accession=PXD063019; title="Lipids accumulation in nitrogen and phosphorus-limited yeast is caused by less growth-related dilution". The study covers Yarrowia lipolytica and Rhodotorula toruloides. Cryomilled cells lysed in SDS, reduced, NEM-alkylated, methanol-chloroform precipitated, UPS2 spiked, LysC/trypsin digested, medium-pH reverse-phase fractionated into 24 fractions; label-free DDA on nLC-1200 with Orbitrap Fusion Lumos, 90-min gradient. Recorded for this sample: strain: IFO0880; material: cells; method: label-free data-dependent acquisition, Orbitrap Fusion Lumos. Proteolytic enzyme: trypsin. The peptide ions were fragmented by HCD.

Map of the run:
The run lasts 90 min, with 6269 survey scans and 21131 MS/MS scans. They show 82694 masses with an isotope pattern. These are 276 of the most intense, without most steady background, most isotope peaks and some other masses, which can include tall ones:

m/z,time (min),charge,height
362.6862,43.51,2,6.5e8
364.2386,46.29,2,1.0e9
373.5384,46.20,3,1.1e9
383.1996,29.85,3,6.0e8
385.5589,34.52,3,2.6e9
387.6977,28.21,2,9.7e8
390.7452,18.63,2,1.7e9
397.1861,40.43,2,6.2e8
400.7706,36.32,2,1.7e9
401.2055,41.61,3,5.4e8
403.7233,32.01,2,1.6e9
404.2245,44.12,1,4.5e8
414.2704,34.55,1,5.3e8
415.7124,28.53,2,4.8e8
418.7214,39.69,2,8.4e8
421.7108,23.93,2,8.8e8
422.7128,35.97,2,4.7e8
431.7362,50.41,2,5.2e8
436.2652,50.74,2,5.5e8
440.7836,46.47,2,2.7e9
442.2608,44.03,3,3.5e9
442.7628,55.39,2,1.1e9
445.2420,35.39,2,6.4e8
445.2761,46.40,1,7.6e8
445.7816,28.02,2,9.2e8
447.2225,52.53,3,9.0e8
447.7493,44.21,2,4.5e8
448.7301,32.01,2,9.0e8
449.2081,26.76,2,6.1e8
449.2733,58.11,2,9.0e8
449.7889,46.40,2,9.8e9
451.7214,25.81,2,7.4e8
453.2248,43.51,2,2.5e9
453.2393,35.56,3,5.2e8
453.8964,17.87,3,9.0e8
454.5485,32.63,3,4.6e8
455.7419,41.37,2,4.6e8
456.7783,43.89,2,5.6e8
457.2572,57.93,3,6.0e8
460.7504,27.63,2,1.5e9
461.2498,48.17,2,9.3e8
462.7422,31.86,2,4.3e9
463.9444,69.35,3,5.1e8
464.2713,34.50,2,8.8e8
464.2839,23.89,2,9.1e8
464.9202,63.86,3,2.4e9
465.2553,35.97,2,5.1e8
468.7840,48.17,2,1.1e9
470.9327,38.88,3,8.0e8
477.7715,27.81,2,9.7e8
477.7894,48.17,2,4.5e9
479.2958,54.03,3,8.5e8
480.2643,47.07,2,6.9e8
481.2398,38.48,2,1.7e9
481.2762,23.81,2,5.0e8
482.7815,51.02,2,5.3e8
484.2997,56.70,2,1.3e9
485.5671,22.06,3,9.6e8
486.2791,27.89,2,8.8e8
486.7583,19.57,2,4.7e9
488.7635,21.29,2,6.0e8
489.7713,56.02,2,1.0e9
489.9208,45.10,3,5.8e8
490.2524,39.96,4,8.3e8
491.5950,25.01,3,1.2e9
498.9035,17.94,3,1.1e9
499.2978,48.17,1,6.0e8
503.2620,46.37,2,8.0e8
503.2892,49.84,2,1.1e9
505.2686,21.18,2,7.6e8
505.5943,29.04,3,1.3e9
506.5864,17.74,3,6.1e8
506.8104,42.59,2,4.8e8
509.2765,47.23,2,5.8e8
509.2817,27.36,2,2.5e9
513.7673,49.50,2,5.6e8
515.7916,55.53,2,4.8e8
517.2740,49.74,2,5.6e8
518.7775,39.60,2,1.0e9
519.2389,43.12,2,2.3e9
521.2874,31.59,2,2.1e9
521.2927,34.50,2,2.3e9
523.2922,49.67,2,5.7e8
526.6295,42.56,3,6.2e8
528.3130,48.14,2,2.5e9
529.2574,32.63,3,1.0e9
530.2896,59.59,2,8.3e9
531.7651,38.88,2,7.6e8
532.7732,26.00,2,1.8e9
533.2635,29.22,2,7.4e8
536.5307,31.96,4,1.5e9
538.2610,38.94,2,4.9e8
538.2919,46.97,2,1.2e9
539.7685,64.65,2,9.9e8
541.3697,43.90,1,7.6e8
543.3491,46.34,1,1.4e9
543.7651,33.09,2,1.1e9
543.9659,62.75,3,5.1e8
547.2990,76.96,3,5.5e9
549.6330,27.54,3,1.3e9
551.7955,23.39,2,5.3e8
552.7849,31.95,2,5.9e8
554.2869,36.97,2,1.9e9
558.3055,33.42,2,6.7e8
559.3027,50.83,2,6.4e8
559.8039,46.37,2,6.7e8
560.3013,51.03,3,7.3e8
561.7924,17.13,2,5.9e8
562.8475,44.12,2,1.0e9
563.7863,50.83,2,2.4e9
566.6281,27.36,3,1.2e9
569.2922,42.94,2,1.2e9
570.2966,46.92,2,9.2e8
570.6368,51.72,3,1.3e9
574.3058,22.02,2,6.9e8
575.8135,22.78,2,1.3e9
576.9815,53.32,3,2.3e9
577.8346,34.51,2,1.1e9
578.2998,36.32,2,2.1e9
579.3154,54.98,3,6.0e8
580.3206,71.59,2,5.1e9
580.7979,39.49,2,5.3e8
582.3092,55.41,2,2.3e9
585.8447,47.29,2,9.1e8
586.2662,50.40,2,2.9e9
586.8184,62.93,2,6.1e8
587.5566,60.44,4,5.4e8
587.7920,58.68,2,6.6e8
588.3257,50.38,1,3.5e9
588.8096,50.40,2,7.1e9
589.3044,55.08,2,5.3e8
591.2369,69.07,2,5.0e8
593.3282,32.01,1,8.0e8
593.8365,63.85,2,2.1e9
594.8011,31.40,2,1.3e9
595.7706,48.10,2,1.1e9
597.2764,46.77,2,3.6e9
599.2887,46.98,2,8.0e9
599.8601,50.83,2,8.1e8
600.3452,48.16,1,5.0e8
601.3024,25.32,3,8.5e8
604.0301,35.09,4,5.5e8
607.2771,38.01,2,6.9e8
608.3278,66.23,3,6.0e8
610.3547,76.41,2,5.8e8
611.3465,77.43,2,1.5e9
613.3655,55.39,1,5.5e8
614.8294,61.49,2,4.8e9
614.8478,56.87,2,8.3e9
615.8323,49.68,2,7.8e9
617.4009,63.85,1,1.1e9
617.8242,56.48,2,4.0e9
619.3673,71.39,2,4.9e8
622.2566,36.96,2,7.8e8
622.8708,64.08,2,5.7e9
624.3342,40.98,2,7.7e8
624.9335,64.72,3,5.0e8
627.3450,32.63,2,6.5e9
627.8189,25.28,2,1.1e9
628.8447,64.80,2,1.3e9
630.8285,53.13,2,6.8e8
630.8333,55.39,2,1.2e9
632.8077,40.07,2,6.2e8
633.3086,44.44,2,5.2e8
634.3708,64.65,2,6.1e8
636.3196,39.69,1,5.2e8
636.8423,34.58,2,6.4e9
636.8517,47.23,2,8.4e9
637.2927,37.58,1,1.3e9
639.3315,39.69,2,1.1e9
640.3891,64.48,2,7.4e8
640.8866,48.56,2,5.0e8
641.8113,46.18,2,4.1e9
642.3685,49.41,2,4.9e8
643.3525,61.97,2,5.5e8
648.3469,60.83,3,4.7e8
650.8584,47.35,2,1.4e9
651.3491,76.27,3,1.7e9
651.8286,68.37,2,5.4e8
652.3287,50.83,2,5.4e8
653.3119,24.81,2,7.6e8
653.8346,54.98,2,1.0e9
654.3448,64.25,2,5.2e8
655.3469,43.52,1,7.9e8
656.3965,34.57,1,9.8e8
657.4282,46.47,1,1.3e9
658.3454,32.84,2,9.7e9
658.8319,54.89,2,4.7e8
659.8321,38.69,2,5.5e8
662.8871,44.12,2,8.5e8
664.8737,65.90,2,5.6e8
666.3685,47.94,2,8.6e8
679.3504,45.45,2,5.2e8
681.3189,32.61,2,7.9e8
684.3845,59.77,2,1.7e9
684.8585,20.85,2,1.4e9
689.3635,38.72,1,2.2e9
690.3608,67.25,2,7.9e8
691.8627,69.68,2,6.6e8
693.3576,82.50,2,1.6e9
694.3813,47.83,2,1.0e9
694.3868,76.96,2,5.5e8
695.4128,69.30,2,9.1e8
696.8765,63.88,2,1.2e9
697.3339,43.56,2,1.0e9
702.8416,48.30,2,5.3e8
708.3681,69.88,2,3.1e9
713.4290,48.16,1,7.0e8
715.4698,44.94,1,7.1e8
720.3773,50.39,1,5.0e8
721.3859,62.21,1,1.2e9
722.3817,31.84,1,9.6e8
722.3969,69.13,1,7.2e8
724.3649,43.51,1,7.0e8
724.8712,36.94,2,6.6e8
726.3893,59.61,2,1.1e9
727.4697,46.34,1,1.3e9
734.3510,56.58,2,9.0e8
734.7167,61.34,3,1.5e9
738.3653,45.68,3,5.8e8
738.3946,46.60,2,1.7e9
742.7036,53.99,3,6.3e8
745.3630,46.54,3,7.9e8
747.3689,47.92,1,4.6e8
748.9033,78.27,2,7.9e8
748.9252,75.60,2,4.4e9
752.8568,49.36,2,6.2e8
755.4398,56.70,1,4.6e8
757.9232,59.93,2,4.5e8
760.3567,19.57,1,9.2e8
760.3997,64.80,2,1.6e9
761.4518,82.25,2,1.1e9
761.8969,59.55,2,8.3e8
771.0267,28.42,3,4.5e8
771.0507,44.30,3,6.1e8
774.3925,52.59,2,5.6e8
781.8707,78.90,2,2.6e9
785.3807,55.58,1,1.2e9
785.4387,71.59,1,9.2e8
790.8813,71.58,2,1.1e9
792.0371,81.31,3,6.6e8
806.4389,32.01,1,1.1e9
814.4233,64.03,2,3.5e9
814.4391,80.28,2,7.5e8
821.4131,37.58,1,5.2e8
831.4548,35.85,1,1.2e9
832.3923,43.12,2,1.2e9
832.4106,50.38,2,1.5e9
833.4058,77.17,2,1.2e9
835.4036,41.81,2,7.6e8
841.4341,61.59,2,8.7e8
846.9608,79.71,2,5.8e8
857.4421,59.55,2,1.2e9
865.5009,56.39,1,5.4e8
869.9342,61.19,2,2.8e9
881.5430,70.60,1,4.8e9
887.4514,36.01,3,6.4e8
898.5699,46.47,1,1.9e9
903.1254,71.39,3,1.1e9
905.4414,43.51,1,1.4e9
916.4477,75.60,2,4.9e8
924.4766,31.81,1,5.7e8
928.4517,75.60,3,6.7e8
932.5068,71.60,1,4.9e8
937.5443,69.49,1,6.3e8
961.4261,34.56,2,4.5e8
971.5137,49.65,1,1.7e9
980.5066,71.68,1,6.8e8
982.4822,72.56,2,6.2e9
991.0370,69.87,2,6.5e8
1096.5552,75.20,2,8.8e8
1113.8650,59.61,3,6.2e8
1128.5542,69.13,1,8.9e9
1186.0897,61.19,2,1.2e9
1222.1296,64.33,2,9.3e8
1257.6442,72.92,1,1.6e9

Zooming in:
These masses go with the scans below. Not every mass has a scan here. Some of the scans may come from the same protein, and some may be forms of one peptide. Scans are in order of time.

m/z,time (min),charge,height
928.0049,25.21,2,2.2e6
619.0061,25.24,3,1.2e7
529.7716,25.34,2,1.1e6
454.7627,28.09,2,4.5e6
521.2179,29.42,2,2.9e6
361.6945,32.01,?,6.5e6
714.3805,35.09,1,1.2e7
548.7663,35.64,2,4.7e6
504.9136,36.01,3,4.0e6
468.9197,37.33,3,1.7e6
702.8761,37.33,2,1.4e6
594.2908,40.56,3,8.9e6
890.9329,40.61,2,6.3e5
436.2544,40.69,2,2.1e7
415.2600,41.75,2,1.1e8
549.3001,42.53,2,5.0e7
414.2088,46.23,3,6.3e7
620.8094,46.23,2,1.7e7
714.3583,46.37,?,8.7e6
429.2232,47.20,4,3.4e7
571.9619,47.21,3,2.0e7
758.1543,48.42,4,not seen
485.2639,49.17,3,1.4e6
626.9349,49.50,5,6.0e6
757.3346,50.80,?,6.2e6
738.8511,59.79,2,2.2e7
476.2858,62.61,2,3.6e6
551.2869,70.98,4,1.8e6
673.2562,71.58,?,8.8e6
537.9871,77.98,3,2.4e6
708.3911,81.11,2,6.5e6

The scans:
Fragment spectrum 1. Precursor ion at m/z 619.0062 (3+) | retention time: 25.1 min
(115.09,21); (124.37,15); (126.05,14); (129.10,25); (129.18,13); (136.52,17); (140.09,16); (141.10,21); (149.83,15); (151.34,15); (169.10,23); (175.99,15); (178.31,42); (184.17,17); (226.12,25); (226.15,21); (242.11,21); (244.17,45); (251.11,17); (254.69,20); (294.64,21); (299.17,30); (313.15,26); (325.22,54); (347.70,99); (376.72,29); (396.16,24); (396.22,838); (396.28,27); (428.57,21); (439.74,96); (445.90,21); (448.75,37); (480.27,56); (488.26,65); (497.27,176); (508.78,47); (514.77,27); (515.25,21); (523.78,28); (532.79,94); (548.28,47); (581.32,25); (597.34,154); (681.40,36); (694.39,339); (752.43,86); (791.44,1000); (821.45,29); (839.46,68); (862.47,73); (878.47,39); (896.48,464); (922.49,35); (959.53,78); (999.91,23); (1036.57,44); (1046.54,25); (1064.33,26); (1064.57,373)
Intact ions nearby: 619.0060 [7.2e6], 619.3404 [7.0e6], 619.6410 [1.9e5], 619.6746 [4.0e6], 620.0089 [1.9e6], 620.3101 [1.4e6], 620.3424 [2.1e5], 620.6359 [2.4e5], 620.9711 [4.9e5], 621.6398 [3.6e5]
Suggested sequence: KPVPSTAASGPAPPPQQPK (confidence 99%)
Source protein: Lysophospholipase NTE1 (FGENESH: predicted gene_5.496, A0A0K3CEY8)
Ions assigned: 244.17 y2 +PK | 597.34 y5 +PQQ | 299.17 y5(2+) | 694.39 y6 +P | 347.70 y6(2+) | 791.44 y7 +P | 396.22 y7(2+) | 862.47 y8 +A | 959.53 y9 +P | 480.27 y9(2+) | 508.78 y10(2+) +G | 226.15 b2 +KP | 325.22 b3 +V | 681.40 b7 | 752.43 b8 +A | 376.72 b8(2+) | 839.46 b9 +S | 896.48 b10 +G | 448.75 b10(2+) | 497.27 b11(2+) +P | 1064.57 b12 +A | 532.79 b12(2+) | 581.32 b13(2+) +P | 129.10 y1-H2O | 821.45 b9-H2O | 878.47 b10-H2O | 439.74 b10-H2O(2+) | 488.26 b11-H2O(2+) | 523.78 b12-H2O(2+) | 1036.57 a12 | 141.10 internal PA-CO | 169.10 internal PA | 226.12 internal PQ | 242.11 internal SGP | 515.25 internal PSTAAS | 548.28 internal PPPQQ

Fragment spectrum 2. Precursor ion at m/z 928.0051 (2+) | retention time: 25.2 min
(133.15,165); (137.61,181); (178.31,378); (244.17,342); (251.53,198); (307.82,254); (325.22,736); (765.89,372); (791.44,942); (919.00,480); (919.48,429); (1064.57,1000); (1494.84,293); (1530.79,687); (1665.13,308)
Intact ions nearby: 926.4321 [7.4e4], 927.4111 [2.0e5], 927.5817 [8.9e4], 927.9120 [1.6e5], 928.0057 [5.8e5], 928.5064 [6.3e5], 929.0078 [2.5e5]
Same neutral mass as scan 1, in a different charge state and at about the same time. Shared peaks include scan 1's b3, b12, y2 and y7.
Suggested sequence: KPVPSTAASGPAPPPQQPK (confidence 60%)
Source protein: Lysophospholipase NTE1 (FGENESH: predicted gene_5.496, A0A0K3CEY8), if the peptide is right
Ions assigned: 244.17 y2 +PK | 791.44 y7 | 1530.79 y16 | 765.89 y16(2+) | 325.22 b3 +KPV | 1064.57 b12 | 919.00 precursor-H2O(2+) | 919.48 precursor-NH3(2+)

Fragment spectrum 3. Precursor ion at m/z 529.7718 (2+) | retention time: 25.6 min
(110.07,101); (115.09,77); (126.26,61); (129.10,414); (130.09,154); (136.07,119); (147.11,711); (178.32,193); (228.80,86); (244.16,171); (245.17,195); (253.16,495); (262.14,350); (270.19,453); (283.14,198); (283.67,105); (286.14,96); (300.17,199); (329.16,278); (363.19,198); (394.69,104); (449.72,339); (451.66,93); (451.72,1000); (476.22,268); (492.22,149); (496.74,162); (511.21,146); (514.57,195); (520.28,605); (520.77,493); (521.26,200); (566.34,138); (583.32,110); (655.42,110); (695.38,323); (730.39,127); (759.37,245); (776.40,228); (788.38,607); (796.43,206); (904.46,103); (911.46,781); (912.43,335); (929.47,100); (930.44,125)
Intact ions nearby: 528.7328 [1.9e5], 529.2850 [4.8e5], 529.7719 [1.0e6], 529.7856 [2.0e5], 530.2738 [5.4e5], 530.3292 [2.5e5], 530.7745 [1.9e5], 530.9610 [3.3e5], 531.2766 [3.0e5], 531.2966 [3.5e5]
Suggested sequence: unidentified

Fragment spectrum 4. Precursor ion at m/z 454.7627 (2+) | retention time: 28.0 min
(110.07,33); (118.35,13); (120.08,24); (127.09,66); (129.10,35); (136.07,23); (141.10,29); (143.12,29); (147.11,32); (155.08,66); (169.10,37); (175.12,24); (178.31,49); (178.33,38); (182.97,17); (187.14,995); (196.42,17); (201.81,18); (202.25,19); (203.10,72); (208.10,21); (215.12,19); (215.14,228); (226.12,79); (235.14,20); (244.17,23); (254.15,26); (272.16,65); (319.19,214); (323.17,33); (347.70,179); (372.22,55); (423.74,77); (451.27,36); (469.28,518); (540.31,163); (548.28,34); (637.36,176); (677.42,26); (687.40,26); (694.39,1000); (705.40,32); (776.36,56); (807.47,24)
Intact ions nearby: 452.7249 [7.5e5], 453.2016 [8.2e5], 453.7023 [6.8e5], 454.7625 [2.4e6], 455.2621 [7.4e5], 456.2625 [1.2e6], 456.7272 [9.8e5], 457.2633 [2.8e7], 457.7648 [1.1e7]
Suggested sequence: TLGPAPPGAK (confidence 99%)
Source protein: Lysophospholipase NTE1 (FGENESH: predicted gene_5.496, A0A0K3CEY8)
Ions assigned: 147.11 y1 +K | 372.22 y4 +PGA | 469.28 y5 +P | 235.14 y5(2+) | 540.31 y6 +A | 637.36 y7 +P | 319.19 y7(2+) | 694.39 y8 +G | 347.70 y8(2+) | 807.47 y9 +L | 215.14 b2 +TL | 272.16 b3 +G | 129.10 y1-H2O | 254.15 b3-H2O | 187.14 a2 | 244.17 a3 | 127.09 internal GP-CO | 141.10 internal PA-CO | 155.08 internal GP | 169.10 internal PA | 226.12 internal GPA | 323.17 internal GPAP

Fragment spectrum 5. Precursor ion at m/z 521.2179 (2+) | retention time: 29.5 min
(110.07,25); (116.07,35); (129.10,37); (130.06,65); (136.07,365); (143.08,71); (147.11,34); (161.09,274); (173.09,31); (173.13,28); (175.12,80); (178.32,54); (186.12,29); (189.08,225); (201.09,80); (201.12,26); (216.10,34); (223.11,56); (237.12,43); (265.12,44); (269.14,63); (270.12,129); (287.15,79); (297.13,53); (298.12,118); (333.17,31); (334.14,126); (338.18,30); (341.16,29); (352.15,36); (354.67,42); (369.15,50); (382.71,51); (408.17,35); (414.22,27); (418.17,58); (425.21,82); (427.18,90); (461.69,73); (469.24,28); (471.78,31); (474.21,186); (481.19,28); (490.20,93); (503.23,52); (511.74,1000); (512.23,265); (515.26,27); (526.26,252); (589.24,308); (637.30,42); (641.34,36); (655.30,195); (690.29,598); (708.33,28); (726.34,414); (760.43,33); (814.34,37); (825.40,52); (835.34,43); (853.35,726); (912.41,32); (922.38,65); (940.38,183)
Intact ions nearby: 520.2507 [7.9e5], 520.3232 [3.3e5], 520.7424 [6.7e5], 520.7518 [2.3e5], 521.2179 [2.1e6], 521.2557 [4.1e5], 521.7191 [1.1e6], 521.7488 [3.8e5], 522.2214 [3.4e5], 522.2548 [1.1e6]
Suggested sequence: TSYTDAC(nem)R (confidence 99%)
Source protein: Rho GTPase activation protein (AAT19DRAFT_12583, A0A2T0AGP9)
Ions assigned: 175.12 y1 +R | 474.21 y3 +AC(nem) | 589.24 y4 +D | 690.29 y5 +T | 853.35 y6 +Y | 427.18 y6(2+) | 940.38 y7 +S | 189.08 b2 +TS | 352.15 b3 +Y | 835.34 y6-H2O | 418.17 y6-H2O(2+) | 922.38 y7-H2O | 461.69 y7-H2O(2+) | 334.14 b3-H2O | 161.09 a2 | 237.12 internal YT-CO | 265.12 internal YT | 136.07 immonium Y

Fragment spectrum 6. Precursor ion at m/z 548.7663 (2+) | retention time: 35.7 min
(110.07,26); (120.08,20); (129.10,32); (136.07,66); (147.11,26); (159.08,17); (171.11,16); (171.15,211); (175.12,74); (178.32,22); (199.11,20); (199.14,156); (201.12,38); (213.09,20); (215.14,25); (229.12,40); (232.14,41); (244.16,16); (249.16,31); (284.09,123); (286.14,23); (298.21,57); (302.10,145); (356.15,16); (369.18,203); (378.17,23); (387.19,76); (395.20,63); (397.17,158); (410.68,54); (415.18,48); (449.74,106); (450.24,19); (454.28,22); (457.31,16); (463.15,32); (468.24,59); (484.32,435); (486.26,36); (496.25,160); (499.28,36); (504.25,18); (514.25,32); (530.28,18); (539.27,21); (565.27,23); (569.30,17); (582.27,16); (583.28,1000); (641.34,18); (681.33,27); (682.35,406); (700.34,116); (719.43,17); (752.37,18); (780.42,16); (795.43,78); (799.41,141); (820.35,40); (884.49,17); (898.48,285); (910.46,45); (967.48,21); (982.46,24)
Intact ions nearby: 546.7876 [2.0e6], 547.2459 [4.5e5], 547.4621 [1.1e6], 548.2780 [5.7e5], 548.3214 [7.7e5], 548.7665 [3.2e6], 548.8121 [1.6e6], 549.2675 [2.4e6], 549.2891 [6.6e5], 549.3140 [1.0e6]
Suggested sequence: EGDLVSTYGR (confidence 99%)
Source protein: Lysophospholipase NTE1 (FGENESH: predicted gene_5.496, A0A0K3CEY8)
Ions assigned: 175.12 y1 +R | 232.14 y2 +G | 395.20 y3 +Y | 496.25 y4 +T | 583.28 y5 +S | 682.35 y6 +V | 795.43 y7 +L | 910.46 y8 +D | 967.48 y9 +G | 302.10 b3 +EGD | 415.18 b4 +L | 514.25 b5 +V | 378.17 y3-NH3 | 565.27 y5-H2O | 284.09 b3-H2O | 397.17 b4-H2O | 159.08 a2 | 387.19 a4 | 486.26 a5 | 201.12 internal DL-CO | 229.12 internal DL | 286.14 internal GDL | 136.07 immonium Y
Further peaks fit a co-eluting peptide: VVVVMDHVAK/2 at m/z 548.81, with 147.11 y1 | 199.14 b2 | 298.21 b3 | 454.28 y4 | 569.30 y5 | 700.34 y6 | 799.41 y7 | 898.48 y8

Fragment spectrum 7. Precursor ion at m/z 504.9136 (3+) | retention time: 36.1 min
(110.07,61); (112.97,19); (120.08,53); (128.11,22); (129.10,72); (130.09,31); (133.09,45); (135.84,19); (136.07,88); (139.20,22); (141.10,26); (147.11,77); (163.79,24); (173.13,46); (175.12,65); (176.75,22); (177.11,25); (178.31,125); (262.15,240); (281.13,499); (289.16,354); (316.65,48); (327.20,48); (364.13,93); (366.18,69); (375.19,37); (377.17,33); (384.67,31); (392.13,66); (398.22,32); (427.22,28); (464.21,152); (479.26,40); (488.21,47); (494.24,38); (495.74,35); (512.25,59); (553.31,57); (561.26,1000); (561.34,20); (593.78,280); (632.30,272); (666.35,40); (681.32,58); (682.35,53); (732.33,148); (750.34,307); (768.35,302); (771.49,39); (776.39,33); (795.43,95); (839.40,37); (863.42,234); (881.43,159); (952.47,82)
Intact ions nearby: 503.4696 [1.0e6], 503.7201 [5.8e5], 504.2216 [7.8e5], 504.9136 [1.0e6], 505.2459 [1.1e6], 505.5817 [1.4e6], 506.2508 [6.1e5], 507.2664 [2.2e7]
Suggested sequence: LDHLDSSIAPSDSR (confidence 99%)
Source protein: Lysophospholipase NTE1 (FGENESH: predicted gene_5.496, A0A0K3CEY8)
Ions assigned: 175.12 y1 +R | 262.15 y2 +S | 377.17 y3 +D | 464.21 y4 +S | 561.26 y5 +P | 281.13 y5(2+) | 632.30 y6 +A | 316.65 y6(2+) | 366.18 b3 +LDH | 479.26 b4 +L | 681.32 b6 +DS | 768.35 b7 +S | 881.43 b8 +I | 952.47 b9 +A | 750.34 b7-H2O | 863.42 b8-H2O | 110.07 immonium H

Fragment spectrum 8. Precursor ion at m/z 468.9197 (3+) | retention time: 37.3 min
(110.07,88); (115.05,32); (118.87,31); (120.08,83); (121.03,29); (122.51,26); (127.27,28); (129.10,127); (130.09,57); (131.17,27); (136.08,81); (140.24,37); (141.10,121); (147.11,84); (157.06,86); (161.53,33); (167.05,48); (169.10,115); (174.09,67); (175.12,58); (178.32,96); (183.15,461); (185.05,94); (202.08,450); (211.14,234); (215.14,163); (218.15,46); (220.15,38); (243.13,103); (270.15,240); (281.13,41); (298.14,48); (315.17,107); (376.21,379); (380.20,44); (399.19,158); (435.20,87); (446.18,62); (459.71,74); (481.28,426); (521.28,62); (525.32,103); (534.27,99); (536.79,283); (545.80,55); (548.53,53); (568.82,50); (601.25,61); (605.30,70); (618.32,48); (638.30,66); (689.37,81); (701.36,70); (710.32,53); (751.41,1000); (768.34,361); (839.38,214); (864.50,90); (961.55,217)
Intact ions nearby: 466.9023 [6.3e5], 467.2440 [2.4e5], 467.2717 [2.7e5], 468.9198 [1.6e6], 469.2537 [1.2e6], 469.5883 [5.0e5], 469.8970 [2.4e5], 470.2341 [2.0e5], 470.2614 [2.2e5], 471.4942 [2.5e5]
Suggested sequence: SNLEPLPEHAVAK (confidence 99%)
Source protein: non-specific serine/threonine protein kinase (FGENESH: predicted gene_1.184, A0A0K3C659)
Ions assigned: 147.11 y1 +K | 218.15 y2 +A | 525.32 y5 +HAV | 376.21 y7(2+) +PE | 864.50 y8 +L | 961.55 y9 +P | 481.28 y9(2+) | 545.80 y10(2+) +E | 202.08 b2 +SN | 315.17 b3 +L | 129.10 y1-H2O | 130.09 y1-NH3 | 536.79 y10-H2O(2+) | 185.05 b2-NH3 | 298.14 b3-NH3 | 174.09 a2 | 183.15 internal PL-CO | 211.14 internal PL | 215.14 internal LE-CO | 243.13 internal LE | 435.20 internal PEHA | 534.27 internal PEHAV | 110.07 immonium H

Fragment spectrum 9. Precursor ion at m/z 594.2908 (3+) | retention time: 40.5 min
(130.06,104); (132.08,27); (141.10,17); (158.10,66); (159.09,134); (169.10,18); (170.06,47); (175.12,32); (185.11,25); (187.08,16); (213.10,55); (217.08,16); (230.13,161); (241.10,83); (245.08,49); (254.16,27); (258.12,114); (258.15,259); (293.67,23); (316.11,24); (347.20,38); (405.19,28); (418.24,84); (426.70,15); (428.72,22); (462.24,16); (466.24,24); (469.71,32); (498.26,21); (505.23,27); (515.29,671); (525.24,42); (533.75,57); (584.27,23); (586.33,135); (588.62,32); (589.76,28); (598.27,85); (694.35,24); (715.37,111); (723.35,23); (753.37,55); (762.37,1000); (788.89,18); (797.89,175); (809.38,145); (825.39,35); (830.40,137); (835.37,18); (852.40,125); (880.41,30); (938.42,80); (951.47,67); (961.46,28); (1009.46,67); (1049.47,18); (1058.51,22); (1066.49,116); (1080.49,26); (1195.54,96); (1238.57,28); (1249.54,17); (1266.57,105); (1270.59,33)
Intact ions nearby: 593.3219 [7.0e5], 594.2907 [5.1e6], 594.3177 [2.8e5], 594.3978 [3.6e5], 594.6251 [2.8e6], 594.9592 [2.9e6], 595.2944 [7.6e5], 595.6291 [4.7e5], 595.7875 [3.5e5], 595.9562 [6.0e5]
Suggested sequence: WAPRPDEVDEAPAATR (confidence 99%)
Source protein: Rho GTPase activation protein (AAT19DRAFT_12583, A0A2T0AGP9)
Ions assigned: 175.12 y1 +R | 347.20 y3 +AT | 418.24 y4 +A | 515.29 y5 +P | 258.15 y5(2+) | 586.33 y6 +A | 293.67 y6(2+) | 715.37 y7 +E | 830.40 y8 +D | 1058.51 y10 +EV | 1270.59 y12 +PD | 762.37 y14(2+) +PR | 797.89 y15(2+) +A | 258.12 b2 +WA | 723.35 b6 | 852.40 b7 +E | 426.70 b7(2+) | 951.47 b8 +V | 1066.49 b9 +D | 533.75 b9(2+) | 1195.54 b10 +E | 598.27 b10(2+) | 1266.57 b11 +A | 498.26 y5-NH3 | 788.89 y15-H2O(2+) | 835.37 b7-NH3 | 1049.47 b9-NH3 | 525.24 b9-NH3(2+) | 589.76 b10-NH3(2+) | 1249.54 b11-NH3 | 230.13 a2 | 1238.57 a11 | 588.62 precursor-NH3(3+) | 141.10 internal AP-CO | 169.10 internal AP | 217.08 internal DE-CO | 245.08 internal DE | 254.16 internal PR | 316.11 internal DEA | 466.24 internal PRPD | 694.35 internal PRPDEV | 159.09 immonium W

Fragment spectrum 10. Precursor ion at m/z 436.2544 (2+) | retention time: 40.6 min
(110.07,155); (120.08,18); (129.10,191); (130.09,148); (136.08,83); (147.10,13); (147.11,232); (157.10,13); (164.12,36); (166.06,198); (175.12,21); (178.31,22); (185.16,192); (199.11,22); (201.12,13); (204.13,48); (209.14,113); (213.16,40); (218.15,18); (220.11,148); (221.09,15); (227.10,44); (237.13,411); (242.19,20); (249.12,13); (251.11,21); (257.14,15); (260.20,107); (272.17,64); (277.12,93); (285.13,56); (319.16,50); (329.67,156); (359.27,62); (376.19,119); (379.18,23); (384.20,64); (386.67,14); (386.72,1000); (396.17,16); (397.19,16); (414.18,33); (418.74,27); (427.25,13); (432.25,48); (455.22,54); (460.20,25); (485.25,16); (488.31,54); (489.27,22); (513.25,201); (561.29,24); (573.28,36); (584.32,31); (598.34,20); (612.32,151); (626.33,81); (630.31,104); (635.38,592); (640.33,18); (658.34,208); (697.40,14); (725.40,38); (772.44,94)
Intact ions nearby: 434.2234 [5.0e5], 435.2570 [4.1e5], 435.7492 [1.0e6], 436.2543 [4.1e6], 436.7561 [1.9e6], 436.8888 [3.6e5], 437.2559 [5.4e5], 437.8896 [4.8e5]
Suggested sequence: VHFEVLK (confidence 99%)
Source protein: Rho GTPase activation protein (AAT19DRAFT_12583, A0A2T0AGP9)
Ions assigned: 147.11 y1 +K | 260.20 y2 +L | 359.27 y3 +V | 488.31 y4 +E | 635.38 y5 +F | 772.44 y6 +H | 386.72 y6(2+) | 237.13 b2 +VH | 384.20 b3 +F | 513.25 b4 +E | 612.32 b5 +V | 725.40 b6 +L | 129.10 y1-H2O | 130.09 y1-NH3 | 242.19 y2-H2O | 209.14 a2 | 485.25 a4 | 584.32 a5 | 697.40 a6 | 185.16 internal VL-CO | 213.16 internal VL | 249.12 internal FE-CO | 257.14 internal HF-CO | 277.12 internal FE | 285.13 internal HF | 376.19 internal FEV | 396.17 internal HFE-H2O | 414.18 internal HFE | 489.27 internal FEVL | 110.07 immonium H | 120.08 immonium F

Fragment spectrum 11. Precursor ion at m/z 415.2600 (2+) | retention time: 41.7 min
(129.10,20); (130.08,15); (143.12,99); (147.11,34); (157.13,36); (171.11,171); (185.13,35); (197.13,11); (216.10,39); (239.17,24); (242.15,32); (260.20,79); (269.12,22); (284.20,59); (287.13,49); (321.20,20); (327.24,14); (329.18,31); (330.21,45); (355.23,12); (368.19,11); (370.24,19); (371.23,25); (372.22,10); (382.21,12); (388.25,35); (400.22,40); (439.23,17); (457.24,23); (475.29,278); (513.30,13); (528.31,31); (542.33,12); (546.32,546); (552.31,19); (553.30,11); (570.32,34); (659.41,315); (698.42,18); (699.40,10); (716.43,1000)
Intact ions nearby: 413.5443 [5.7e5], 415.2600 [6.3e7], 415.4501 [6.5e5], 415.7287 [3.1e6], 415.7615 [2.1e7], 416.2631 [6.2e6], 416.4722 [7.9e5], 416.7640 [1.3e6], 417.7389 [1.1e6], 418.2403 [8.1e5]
Suggested sequence: LGLASQLK (confidence 65%) / IGLASQLK (confidence 35%)
Source protein: Delta-9 fatty acid desaturase (SCD, A0A191UMV5)
Ions assigned for the leading candidate: 147.11 y1 +K | 260.20 y2 +L | 388.25 y3 +Q | 475.29 y4 +S | 546.32 y5 +A | 659.41 y6 +L | 330.21 y6(2+) | 716.43 y7 +G | 171.11 b2 +LG | 284.20 b3 +L | 355.23 b4 +A | 570.32 b6 +SQ | 129.10 y1-H2O | 130.08 y1-NH3 | 370.24 y3-H2O | 371.23 y3-NH3 | 528.31 y5-H2O | 321.20 y6-H2O(2+) | 698.42 y7-H2O | 699.40 y7-NH3 | 552.31 b6-H2O | 553.30 b6-NH3 | 143.12 a2 | 327.24 a4 | 542.33 a6 | 157.13 internal LA-CO | 185.13 internal LA | 216.10 internal SQ | 242.15 internal QL | 269.12 internal ASQ-H2O | 287.13 internal ASQ | 329.18 internal SQL | 400.22 internal LASQ

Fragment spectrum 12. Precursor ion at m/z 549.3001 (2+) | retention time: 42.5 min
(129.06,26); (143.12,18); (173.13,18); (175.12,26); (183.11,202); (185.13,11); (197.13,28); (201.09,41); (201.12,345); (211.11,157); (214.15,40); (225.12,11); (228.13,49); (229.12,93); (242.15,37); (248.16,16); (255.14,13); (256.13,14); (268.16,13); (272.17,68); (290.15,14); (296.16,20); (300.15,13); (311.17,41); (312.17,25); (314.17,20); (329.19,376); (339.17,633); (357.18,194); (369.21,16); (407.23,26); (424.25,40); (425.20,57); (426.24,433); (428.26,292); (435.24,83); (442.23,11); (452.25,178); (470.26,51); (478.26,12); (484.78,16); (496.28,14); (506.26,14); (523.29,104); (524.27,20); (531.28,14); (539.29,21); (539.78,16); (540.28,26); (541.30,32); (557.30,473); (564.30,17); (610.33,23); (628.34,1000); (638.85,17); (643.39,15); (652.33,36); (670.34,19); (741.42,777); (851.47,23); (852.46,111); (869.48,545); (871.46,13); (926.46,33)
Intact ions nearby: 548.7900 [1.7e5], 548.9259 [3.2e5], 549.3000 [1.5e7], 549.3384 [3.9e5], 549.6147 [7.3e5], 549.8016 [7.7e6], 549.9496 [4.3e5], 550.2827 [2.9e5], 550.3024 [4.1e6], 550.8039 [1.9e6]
Suggested sequence: EVQLAEVGPR (confidence 99%)
Source protein: U3 small nucleolar ribonucleoprotein protein IMP4 (Rt10032_c05g2212, A0A511KDZ9)
Ions assigned: 175.12 y1 +R | 272.17 y2 +P | 329.19 y3 +G | 428.26 y4 +V | 557.30 y5 +E | 628.34 y6 +A | 741.42 y7 +L | 869.48 y8 +Q | 435.24 y8(2+) | 484.78 y9(2+) +V | 229.12 b2 +EV | 357.18 b3 +Q | 470.26 b4 +L | 541.30 b5 +A | 670.34 b6 +E | 255.14 y2-NH3 | 312.17 y3-NH3 | 539.29 y5-H2O | 610.33 y6-H2O | 851.47 y8-H2O | 852.46 y8-NH3 | 426.24 y8-H2O(2+) | 211.11 b2-H2O | 339.17 b3-H2O | 452.25 b4-H2O | 523.29 b5-H2O | 524.27 b5-NH3 | 652.33 b6-H2O | 201.12 a2 | 185.13 internal LA | 201.09 internal AE | 214.15 internal QL-CO | 228.13 internal VQ | 242.15 internal QL | 296.16 internal LAE-H2O | 300.15 internal AEV | 314.17 internal LAE | 442.23 internal QLAE

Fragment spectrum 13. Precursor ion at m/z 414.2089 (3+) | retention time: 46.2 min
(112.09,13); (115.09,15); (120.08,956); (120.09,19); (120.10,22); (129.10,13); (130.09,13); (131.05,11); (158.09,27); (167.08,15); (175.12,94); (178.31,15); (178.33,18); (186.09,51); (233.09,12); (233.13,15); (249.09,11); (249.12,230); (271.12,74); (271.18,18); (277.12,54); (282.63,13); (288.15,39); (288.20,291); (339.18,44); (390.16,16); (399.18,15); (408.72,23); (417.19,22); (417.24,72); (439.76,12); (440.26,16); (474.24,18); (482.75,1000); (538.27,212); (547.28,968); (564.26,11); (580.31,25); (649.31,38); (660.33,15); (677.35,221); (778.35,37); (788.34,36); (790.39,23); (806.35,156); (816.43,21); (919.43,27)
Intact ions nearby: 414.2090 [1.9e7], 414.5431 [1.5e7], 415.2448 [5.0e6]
Suggested sequence: FEMRPYEIR (confidence 99%)
Source protein: U3 small nucleolar ribonucleoprotein protein IMP4 (Rt10032_c05g2212, A0A511KDZ9)
Ions assigned: 175.12 y1 +R | 288.20 y2 +I | 417.24 y3 +E | 580.31 y4 +Y | 677.35 y5 +P | 339.18 y5(2+) | 482.75 y7(2+) +MR | 547.28 y8(2+) +E | 277.12 b2 +FE | 564.26 b4 +MR | 282.63 b4(2+) | 158.09 y1-NH3 | 271.18 y2-NH3 | 660.33 y5-NH3 | 816.43 y6-NH3 | 408.72 y6-NH3(2+) | 474.24 y7-NH3(2+) | 538.27 y8-H2O(2+) | 249.12 a2 | 288.15 internal MR | 390.16 internal PYE | 399.18 internal EMR-H2O | 417.19 internal EMR | 112.09 immonium R-NH3 | 120.08 immonium F

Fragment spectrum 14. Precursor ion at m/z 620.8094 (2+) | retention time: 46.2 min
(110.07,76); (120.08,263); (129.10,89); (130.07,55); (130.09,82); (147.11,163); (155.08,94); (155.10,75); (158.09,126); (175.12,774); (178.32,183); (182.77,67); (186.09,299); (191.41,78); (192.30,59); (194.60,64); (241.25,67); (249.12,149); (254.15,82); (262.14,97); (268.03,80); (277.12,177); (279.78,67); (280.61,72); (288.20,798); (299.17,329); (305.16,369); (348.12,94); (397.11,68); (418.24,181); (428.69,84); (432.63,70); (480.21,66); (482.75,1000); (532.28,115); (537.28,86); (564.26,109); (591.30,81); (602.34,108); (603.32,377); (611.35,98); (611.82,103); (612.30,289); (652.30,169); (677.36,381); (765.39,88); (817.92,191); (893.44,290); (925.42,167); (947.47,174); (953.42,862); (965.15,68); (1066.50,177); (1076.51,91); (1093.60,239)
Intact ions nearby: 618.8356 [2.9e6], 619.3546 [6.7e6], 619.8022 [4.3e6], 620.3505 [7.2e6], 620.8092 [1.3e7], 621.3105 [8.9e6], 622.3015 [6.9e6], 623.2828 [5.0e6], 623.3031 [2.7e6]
The same neutral mass as scan 13, in a different charge state and at about the same time. Recurring here: scan 13's b2, b4, y1, y2, y5 and y7(2+).
Suggested sequence: FEMRPYEIR (confidence 90%)
Source protein: U3 small nucleolar ribonucleoprotein protein IMP4 (Rt10032_c05g2212, A0A511KDZ9)
Ions assigned: 175.12 y1 +R | 288.20 y2 +I | 677.36 y5 +PYE | 482.75 y7(2+) +MR | 277.12 b2 +FE | 564.26 b4 +MR | 953.42 b7 +PYE | 1066.50 b8 +I | 158.09 y1-NH3 | 947.47 y7-NH3 | 1076.51 y8-NH3 | 249.12 a2 | 925.42 a7 | 612.30 precursor-NH3(2+) | 120.08 immonium F

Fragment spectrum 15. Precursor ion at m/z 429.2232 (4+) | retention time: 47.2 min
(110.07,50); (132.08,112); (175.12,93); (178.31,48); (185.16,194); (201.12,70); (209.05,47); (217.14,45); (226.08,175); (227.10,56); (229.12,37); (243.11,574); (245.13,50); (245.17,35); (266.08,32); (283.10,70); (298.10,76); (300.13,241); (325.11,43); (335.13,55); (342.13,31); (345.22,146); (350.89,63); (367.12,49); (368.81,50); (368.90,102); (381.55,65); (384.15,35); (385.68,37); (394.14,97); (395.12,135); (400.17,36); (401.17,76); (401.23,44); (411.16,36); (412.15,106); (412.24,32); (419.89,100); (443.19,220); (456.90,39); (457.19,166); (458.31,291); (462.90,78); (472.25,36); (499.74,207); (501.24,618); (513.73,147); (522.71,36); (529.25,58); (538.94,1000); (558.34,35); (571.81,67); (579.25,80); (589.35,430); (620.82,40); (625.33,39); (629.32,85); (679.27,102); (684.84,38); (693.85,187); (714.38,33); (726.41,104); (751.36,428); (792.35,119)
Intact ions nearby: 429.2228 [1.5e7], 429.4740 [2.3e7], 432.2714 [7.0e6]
Suggested sequence: VLDEDRYPHMIAVR (confidence 99%)
Source protein: LSM complex subunit LSm2 (FGENESH: predicted gene_6.207, A0A0K3CCF5)
Ions assigned: 175.12 y1 +R | 345.22 y3 +AV | 458.31 y4 +I | 589.35 y5 +M | 726.41 y6 +H | 412.24 y7(2+) +P | 571.81 y9(2+) +RY | 381.55 y9(3+) | 629.32 y10(2+) +D | 419.89 y10(3+) | 693.85 y11(2+) +E | 462.90 y11(3+) | 751.36 y12(2+) +D | 501.24 y12(3+) | 538.94 y13(3+) +L | 620.82 y10-NH3(2+) | 684.84 y11-H2O(2+) | 185.16 a2 | 201.12 internal LD-CO | 217.14 internal MI-CO | 229.12 internal LD | 245.13 internal MI | 401.17 internal EDR | 110.07 immonium H

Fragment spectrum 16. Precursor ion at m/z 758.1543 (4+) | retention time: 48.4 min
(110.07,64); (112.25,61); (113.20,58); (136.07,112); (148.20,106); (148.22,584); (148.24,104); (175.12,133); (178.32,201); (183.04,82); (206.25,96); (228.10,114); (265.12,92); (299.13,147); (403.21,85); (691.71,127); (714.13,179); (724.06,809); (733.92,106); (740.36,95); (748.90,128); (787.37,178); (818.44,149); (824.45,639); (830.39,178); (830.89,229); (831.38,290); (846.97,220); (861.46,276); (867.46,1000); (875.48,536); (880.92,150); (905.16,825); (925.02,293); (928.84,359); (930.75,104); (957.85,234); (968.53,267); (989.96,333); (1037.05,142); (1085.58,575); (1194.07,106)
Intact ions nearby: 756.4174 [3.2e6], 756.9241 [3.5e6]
Suggested sequence: ASSALETSLPHSVGPESATTTAKPPRAPLR (confidence 90%)
Source protein: Delta-9 fatty acid desaturase (SCD, A0A191UMV5)
Ions assigned: 175.12 y1 +R | 733.92 y14(2+) | 846.97 y16(2+) +PE | 875.48 y17(2+) +G | 925.02 y18(2+) +V | 968.53 y19(2+) +S | 1037.05 y20(2+) +H | 691.71 y20(3+) | 1085.58 y21(2+) +P | 724.06 y21(3+) | 824.45 y24(3+) +TSL | 867.46 y25(3+) +E | 905.16 y26(3+) +L | 928.84 y27(3+) +A | 957.85 y28(3+) +S | 228.10 b3-H2O | 299.13 b4-H2O | 110.07 immonium H

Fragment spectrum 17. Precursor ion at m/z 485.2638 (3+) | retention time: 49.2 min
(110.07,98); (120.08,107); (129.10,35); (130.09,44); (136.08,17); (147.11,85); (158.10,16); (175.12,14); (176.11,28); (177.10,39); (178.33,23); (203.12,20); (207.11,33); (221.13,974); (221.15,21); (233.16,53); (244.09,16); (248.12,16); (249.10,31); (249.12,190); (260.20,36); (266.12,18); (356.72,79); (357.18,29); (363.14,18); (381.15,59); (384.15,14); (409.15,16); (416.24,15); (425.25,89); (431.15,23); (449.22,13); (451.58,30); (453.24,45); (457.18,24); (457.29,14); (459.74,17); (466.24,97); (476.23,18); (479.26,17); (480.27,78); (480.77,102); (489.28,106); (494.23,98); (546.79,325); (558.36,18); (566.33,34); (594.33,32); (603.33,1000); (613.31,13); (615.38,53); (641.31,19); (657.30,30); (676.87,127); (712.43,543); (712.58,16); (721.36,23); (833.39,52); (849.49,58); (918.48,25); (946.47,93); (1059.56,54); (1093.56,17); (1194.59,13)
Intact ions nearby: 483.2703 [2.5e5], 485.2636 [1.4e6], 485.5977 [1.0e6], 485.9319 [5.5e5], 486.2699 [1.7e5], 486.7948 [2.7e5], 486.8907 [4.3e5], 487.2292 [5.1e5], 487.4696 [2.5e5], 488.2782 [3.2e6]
Suggested sequence: TFIDQHPGGAGLIK (confidence 99%)
Source protein: Delta-9 fatty acid desaturase (SCD, A0A191UMV5)
Ions assigned: 147.11 y1 +K | 260.20 y2 +I | 558.36 y6 | 615.38 y7 +G | 712.43 y8 +P | 356.72 y8(2+) | 849.49 y9 +H | 425.25 y9(2+) | 489.28 y10(2+) +Q | 546.79 y11(2+) +D | 603.33 y12(2+) +I | 676.87 y13(2+) +F | 451.58 y13(3+) | 249.12 b2 +TF | 1194.59 b12 | 129.10 y1-H2O | 130.09 y1-NH3 | 480.77 y10-NH3(2+) | 594.33 y12-H2O(2+) | 221.13 a2 | 479.26 precursor-H2O(3+) | 244.09 internal DQ | 266.12 internal QH | 357.18 internal IDQ | 381.15 internal DQH | 453.24 internal PGGAGL | 494.23 internal IDQH | 110.07 immonium H | 120.08 immonium F

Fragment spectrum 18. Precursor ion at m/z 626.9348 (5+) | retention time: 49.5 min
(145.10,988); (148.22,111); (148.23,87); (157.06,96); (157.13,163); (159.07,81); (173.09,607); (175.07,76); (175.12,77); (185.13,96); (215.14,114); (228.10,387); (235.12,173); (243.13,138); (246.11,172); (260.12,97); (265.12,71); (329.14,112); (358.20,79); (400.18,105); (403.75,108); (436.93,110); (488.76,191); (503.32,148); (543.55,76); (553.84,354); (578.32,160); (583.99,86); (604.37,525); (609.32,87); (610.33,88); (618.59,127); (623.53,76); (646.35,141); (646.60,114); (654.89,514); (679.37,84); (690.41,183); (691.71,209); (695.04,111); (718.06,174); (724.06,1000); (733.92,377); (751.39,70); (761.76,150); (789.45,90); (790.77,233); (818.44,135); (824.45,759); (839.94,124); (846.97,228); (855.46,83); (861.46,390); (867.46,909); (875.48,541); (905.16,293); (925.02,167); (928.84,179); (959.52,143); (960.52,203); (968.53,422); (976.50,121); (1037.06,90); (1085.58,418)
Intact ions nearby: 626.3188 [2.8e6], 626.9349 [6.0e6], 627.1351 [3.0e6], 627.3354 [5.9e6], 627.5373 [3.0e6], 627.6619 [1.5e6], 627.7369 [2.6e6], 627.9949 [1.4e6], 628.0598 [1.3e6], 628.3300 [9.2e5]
Against scan 16, this peptide measures about 101.05 Da heavier. The peaks in common include that scan's y20(2+), y20(3+), y21(2+), y21(3+), y24(3+), y25(3+), y26(3+) and y27(3+).
Suggested sequence: TASSALETSLPHSVGPESATTTAKPPRAPLR (confidence 99%)
Source protein: Delta-9 fatty acid desaturase (SCD, A0A191UMV5)
Ions assigned: 175.12 y1 +R | 403.75 y7(2+) | 503.32 y9(2+) +AK | 553.84 y10(2+) +T | 604.37 y11(2+) +T | 654.89 y12(2+) +T | 436.93 y12(3+) | 690.41 y13(2+) +A | 733.92 y14(2+) +S | 846.97 y16(2+) +PE | 875.48 y17(2+) +G | 583.99 y17(3+) | 925.02 y18(2+) +V | 968.53 y19(2+) +S | 1037.06 y20(2+) +H | 691.71 y20(3+) | 1085.58 y21(2+) +P | 724.06 y21(3+) | 761.76 y22(3+) +L | 790.77 y23(3+) +S | 824.45 y24(3+) +T | 867.46 y25(3+) +E | 905.16 y26(3+) +L | 928.84 y27(3+) +A | 173.09 b2 +TA | 260.12 b3 +S | 789.45 y15-H2O(2+) | 959.52 y19-H2O(2+) | 329.14 b4-H2O | 400.18 b5-H2O | 145.10 a2 | 623.53 precursor-NH3(5+) | 157.06 internal SS-H2O | 157.13 internal AL-CO | 159.07 internal AS | 175.07 internal SS | 185.13 internal AL | 215.14 internal LE-CO | 228.10 internal ASS-H2O | 235.12 internal PH | 243.13 internal LE | 246.11 internal ASS

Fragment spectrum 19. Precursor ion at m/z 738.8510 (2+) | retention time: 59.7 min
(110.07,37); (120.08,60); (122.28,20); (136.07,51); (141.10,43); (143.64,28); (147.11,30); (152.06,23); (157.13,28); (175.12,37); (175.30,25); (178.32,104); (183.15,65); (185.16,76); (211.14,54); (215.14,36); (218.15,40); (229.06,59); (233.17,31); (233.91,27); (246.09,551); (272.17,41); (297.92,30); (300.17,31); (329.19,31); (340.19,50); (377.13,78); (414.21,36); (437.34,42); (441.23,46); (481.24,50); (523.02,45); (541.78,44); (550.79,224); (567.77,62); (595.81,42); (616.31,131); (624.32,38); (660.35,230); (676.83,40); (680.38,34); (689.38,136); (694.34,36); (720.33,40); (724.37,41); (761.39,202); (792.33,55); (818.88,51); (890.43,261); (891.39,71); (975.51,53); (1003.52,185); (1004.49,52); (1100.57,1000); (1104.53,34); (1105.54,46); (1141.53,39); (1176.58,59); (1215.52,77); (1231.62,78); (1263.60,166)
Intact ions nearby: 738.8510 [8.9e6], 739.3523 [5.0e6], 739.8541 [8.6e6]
Suggested sequence: MNMPLETPYAGPR (confidence 99%)
Source protein: Lysophospholipase NTE1 (FGENESH: predicted gene_5.496, A0A0K3CEY8)
Ions assigned: 175.12 y1 +R | 272.17 y2 +P | 329.19 y3 +G | 660.35 y6 +PYA | 761.39 y7 +T | 890.43 y8 +E | 1003.52 y9 +L | 1100.57 y10 +P | 550.79 y10(2+) | 1231.62 y11 +M | 616.31 y11(2+) | 246.09 b2 +MN | 377.13 b3 +M | 541.78 y10-H2O(2+) | 229.06 b2-NH3 | 183.15 internal PL-CO | 211.14 internal PL | 340.19 internal PLE | 441.23 internal PLET | 136.07 immonium Y

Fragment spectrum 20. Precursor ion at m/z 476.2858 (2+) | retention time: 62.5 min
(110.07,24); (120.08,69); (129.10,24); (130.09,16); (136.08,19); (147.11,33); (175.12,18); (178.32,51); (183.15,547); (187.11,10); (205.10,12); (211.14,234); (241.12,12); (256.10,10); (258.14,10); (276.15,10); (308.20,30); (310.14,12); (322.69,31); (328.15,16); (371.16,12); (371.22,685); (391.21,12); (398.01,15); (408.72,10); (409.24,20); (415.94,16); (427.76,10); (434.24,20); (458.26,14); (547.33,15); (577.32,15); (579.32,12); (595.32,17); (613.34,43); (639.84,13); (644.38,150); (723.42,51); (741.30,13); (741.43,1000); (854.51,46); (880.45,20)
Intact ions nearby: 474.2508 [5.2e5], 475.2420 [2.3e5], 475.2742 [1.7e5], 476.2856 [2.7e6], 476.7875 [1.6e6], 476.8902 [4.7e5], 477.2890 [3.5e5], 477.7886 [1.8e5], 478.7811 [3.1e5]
Suggested sequence: PLPPITWK (confidence 99%)
Source protein: Delta-9 fatty acid desaturase (SCD, A0A191UMV5)
Ions assigned: 147.11 y1 +K | 434.24 y3 +TW | 547.33 y4 +I | 644.38 y5 +P | 322.69 y5(2+) | 741.43 y6 +P | 371.22 y6(2+) | 854.51 y7 +L | 427.76 y7(2+) | 211.14 b2 +PL | 308.20 b3 +P | 129.10 y1-H2O | 130.09 y1-NH3 | 723.42 y6-H2O | 183.15 a2 | 409.24 internal PPIT | 595.32 internal PPITW

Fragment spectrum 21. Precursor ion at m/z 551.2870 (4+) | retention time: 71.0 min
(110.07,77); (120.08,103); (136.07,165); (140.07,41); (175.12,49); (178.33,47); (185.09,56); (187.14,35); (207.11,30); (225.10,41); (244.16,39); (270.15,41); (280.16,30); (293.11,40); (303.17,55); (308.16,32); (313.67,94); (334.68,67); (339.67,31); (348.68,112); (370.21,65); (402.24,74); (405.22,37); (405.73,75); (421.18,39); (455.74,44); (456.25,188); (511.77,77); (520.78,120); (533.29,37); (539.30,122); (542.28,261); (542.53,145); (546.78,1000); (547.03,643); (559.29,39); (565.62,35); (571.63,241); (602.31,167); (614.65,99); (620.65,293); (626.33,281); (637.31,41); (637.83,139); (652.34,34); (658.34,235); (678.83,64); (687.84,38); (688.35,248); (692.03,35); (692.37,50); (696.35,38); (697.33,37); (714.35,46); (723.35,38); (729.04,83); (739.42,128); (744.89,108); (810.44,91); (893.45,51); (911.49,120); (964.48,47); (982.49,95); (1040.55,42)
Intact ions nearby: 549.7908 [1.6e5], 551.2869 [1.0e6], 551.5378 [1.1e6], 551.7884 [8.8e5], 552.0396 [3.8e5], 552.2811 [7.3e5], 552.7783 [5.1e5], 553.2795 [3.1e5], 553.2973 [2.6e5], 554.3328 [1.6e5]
Suggested sequence: QTLFSHLTAYETALSHVQR (confidence 99%)
Source protein: Rho GTPase activation protein (AAT19DRAFT_12583, A0A2T0AGP9)
Ions assigned: 175.12 y1 +R | 303.17 y2 +Q | 402.24 y3 +V | 539.30 y4 +H | 270.15 y4(2+) | 626.33 y5 +S | 313.67 y5(2+) | 739.42 y6 +L | 370.21 y6(2+) | 405.73 y7(2+) +A | 456.25 y8(2+) +T | 1040.55 y9 +E | 520.78 y9(2+) | 602.31 y10(2+) +Y | 637.83 y11(2+) +A | 688.35 y12(2+) +T | 744.89 y13(2+) +L | 571.63 y15(3+) +SH | 620.65 y16(3+) +F | 658.34 y17(3+) +L | 692.03 y18(3+) +T | 714.35 b6 | 511.77 y9-H2O(2+) | 559.29 b5-H2O | 696.35 b6-H2O | 697.33 b6-NH3 | 348.68 b6-H2O(2+) | 405.22 b7-H2O(2+) | 455.74 b8-H2O(2+) | 982.49 b9-NH3 | 637.31 b11-H2O(2+) | 687.84 b12-H2O(2+) | 723.35 b13-H2O(2+) | 546.78 precursor-H2O(4+) | 547.03 precursor-NH3(4+) | 225.10 internal SH | 293.11 internal YE | 110.07 immonium H | 120.08 immonium F | 136.07 immonium Y

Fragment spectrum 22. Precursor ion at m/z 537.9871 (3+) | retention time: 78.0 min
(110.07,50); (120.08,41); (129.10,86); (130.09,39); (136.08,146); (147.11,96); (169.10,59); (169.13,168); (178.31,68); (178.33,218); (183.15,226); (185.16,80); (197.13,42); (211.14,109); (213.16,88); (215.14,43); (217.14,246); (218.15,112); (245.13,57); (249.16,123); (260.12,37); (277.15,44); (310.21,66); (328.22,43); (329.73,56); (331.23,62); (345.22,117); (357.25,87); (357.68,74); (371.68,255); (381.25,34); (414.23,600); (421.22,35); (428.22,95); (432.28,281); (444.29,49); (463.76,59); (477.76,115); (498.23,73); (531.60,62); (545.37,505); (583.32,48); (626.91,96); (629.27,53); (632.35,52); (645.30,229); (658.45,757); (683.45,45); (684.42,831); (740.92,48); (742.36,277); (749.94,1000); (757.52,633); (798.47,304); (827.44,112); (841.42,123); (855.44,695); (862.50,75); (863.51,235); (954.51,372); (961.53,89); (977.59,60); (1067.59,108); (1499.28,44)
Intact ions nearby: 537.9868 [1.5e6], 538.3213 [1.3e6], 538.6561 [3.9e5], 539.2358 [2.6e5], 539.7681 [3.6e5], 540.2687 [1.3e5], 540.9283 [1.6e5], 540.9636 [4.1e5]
Suggested sequence: IMDREPIVLLTLAK (confidence 99%)
Source protein: Lysophospholipase NTE1 (FGENESH: predicted gene_5.496, A0A0K3CEY8)
Ions assigned: 147.11 y1 +K | 218.15 y2 +A | 331.23 y3 +L | 432.28 y4 +T | 545.37 y5 +L | 658.45 y6 +L | 329.73 y6(2+) | 757.52 y7 +V | 626.91 y11(2+) | 684.42 y12(2+) +D | 749.94 y13(2+) +M | 245.13 b2 +IM | 645.30 b5 +DRE | 742.36 b6 +P | 371.68 b6(2+) | 855.44 b7 +I | 428.22 b7(2+) | 954.51 b8 +V | 477.76 b8(2+) | 1067.59 b9 +L | 129.10 y1-H2O | 130.09 y1-NH3 | 740.92 y13-H2O(2+) | 217.14 a2 | 827.44 a7 | 183.15 internal PI-CO | 185.16 internal IV-CO | 197.13 internal LT-H2O | 211.14 internal PI | 213.16 internal IV | 215.14 internal LT | 310.21 internal PIV | 498.23 internal DREP

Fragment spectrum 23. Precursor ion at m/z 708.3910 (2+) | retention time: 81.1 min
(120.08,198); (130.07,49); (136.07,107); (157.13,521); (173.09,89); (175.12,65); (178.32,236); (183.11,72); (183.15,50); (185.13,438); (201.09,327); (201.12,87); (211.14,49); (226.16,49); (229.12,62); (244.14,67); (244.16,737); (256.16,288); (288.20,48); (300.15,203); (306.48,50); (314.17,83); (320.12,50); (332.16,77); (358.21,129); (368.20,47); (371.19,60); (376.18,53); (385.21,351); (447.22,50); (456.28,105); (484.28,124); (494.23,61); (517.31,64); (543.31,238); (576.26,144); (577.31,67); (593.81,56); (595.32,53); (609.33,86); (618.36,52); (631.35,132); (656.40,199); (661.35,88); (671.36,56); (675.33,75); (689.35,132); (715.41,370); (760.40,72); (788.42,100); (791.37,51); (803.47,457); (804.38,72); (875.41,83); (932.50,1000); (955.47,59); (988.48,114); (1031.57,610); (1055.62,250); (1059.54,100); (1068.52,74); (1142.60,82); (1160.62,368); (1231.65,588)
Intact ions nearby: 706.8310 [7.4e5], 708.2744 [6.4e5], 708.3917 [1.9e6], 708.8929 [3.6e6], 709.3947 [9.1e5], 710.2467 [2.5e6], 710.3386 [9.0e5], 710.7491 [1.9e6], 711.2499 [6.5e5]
Suggested sequence: ALAEVEFIDAIPK (confidence 99%)
Source protein: Phenylacetyl-CoA ligase (AAT19DRAFT_13700, A0A2T0ACC6)
Ions assigned: 244.16 y2 +PK | 543.31 y5 +DAI | 656.40 y6 +I | 803.47 y7 +F | 932.50 y8 +E | 1031.57 y9 +V | 1160.62 y10 +E | 1231.65 y11 +A | 185.13 b2 +AL | 256.16 b3 +A | 385.21 b4 +E | 484.28 b5 +V | 760.40 b7 +EF | 988.48 b9 +ID | 1059.54 b10 +A | 226.16 y2-H2O | 1142.60 y10-H2O | 595.32 b6-H2O | 157.13 a2 | 456.28 a5 | 173.09 internal AE-CO | 183.15 internal IP-CO | 201.09 internal AE | 201.12 internal EV-CO | 211.14 internal IP | 229.12 internal EV | 300.15 internal AEV | 314.17 internal LAE | 376.18 internal VEF | 447.22 internal FIDA | 120.08 immonium F

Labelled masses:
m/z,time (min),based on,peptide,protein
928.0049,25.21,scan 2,KPVPSTAASGPAPPPQQPK (uncertain),"Lysophospholipase NTE1 (A0A0K3CEY8), if the peptide is right"
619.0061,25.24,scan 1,KPVPSTAASGPAPPPQQPK,Lysophospholipase NTE1 (A0A0K3CEY8)
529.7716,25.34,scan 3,not assigned,-
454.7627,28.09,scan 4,TLGPAPPGAK,Lysophospholipase NTE1 (A0A0K3CEY8)
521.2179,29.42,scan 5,TSYTDAC(nem)R,Rho GTPase activation protein (A0A2T0AGP9)
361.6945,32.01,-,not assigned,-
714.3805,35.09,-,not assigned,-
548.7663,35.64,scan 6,EGDLVSTYGR,Lysophospholipase NTE1 (A0A0K3CEY8)
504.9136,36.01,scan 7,LDHLDSSIAPSDSR,Lysophospholipase NTE1 (A0A0K3CEY8)
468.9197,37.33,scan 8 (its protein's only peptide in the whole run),SNLEPLPEHAVAK,non-specific serine/threonine protein kinase (A0A0K3C659) (rests on one peptide)
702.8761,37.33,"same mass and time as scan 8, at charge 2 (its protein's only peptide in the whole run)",SNLEPLPEHAVAK,non-specific serine/threonine protein kinase (A0A0K3C659) (rests on one peptide)
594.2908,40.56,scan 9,WAPRPDEVDEAPAATR,Rho GTPase activation protein (A0A2T0AGP9)
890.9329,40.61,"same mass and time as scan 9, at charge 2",WAPRPDEVDEAPAATR,Rho GTPase activation protein (A0A2T0AGP9)
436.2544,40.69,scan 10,VHFEVLK,Rho GTPase activation protein (A0A2T0AGP9)
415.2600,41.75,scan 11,LGLASQLK (I or L uncertain),SCD
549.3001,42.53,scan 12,EVQLAEVGPR,U3 small nucleolar ribonucleoprotein protein IMP4 (A0A511KDZ9)
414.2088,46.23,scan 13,FEMRPYEIR,U3 small nucleolar ribonucleoprotein protein IMP4 (A0A511KDZ9)
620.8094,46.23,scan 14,FEMRPYEIR,U3 small nucleolar ribonucleoprotein protein IMP4 (A0A511KDZ9)
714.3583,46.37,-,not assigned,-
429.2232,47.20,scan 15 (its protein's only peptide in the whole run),VLDEDRYPHMIAVR,LSM complex subunit LSm2 (A0A0K3CCF5) (rests on one peptide)
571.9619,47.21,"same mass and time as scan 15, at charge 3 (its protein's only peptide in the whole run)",VLDEDRYPHMIAVR,LSM complex subunit LSm2 (A0A0K3CCF5) (rests on one peptide)
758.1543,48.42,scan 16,ASSALETSLPHSVGPESATTTAKPPRAPLR,SCD
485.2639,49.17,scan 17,TFIDQHPGGAGLIK,SCD
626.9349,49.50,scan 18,TASSALETSLPHSVGPESATTTAKPPRAPLR,SCD
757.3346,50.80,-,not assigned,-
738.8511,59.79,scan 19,MNMPLETPYAGPR,Lysophospholipase NTE1 (A0A0K3CEY8)
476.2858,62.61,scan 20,PLPPITWK,SCD
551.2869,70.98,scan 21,QTLFSHLTAYETALSHVQR,Rho GTPase activation protein (A0A2T0AGP9)
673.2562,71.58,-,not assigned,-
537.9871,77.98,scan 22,IMDREPIVLLTLAK,Lysophospholipase NTE1 (A0A0K3CEY8)
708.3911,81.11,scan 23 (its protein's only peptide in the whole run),ALAEVEFIDAIPK,Phenylacetyl-CoA ligase (A0A2T0ACC6) (rests on one peptide)

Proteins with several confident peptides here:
- Scans 1, 4, 6, 7, 19 and 22: 6 peptides of Lysophospholipase NTE1 (FGENESH: predicted gene_5.496, A0A0K3CEY8). These scans cover residues 342-355, 617-629, 669-678, 928-946, 995-1008 and 1433-1442 of its 1677 residues. Scan 2 may belong here too.
- Scans 5, 9, 10 and 21: 4 peptides of Rho GTPase activation protein (AAT19DRAFT_12583, A0A2T0AGP9). These scans cover residues 137-155, 158-165, 187-202 and 590-596 of its 908 residues.
- Scans 11, 16, 17, 18 and 20: 5 peptides of Delta-9 fatty acid desaturase (SCD, A0A191UMV5). These scans cover residues 2-32, 82-89, 348-355 and 419-432 of its 545 residues.
- Scans 12, 13 and 14: 2 peptides of U3 small nucleolar ribonucleoprotein protein IMP4 (Rt10032_c05g2212, A0A511KDZ9). These scans cover residues 238-256 of its 284 residues.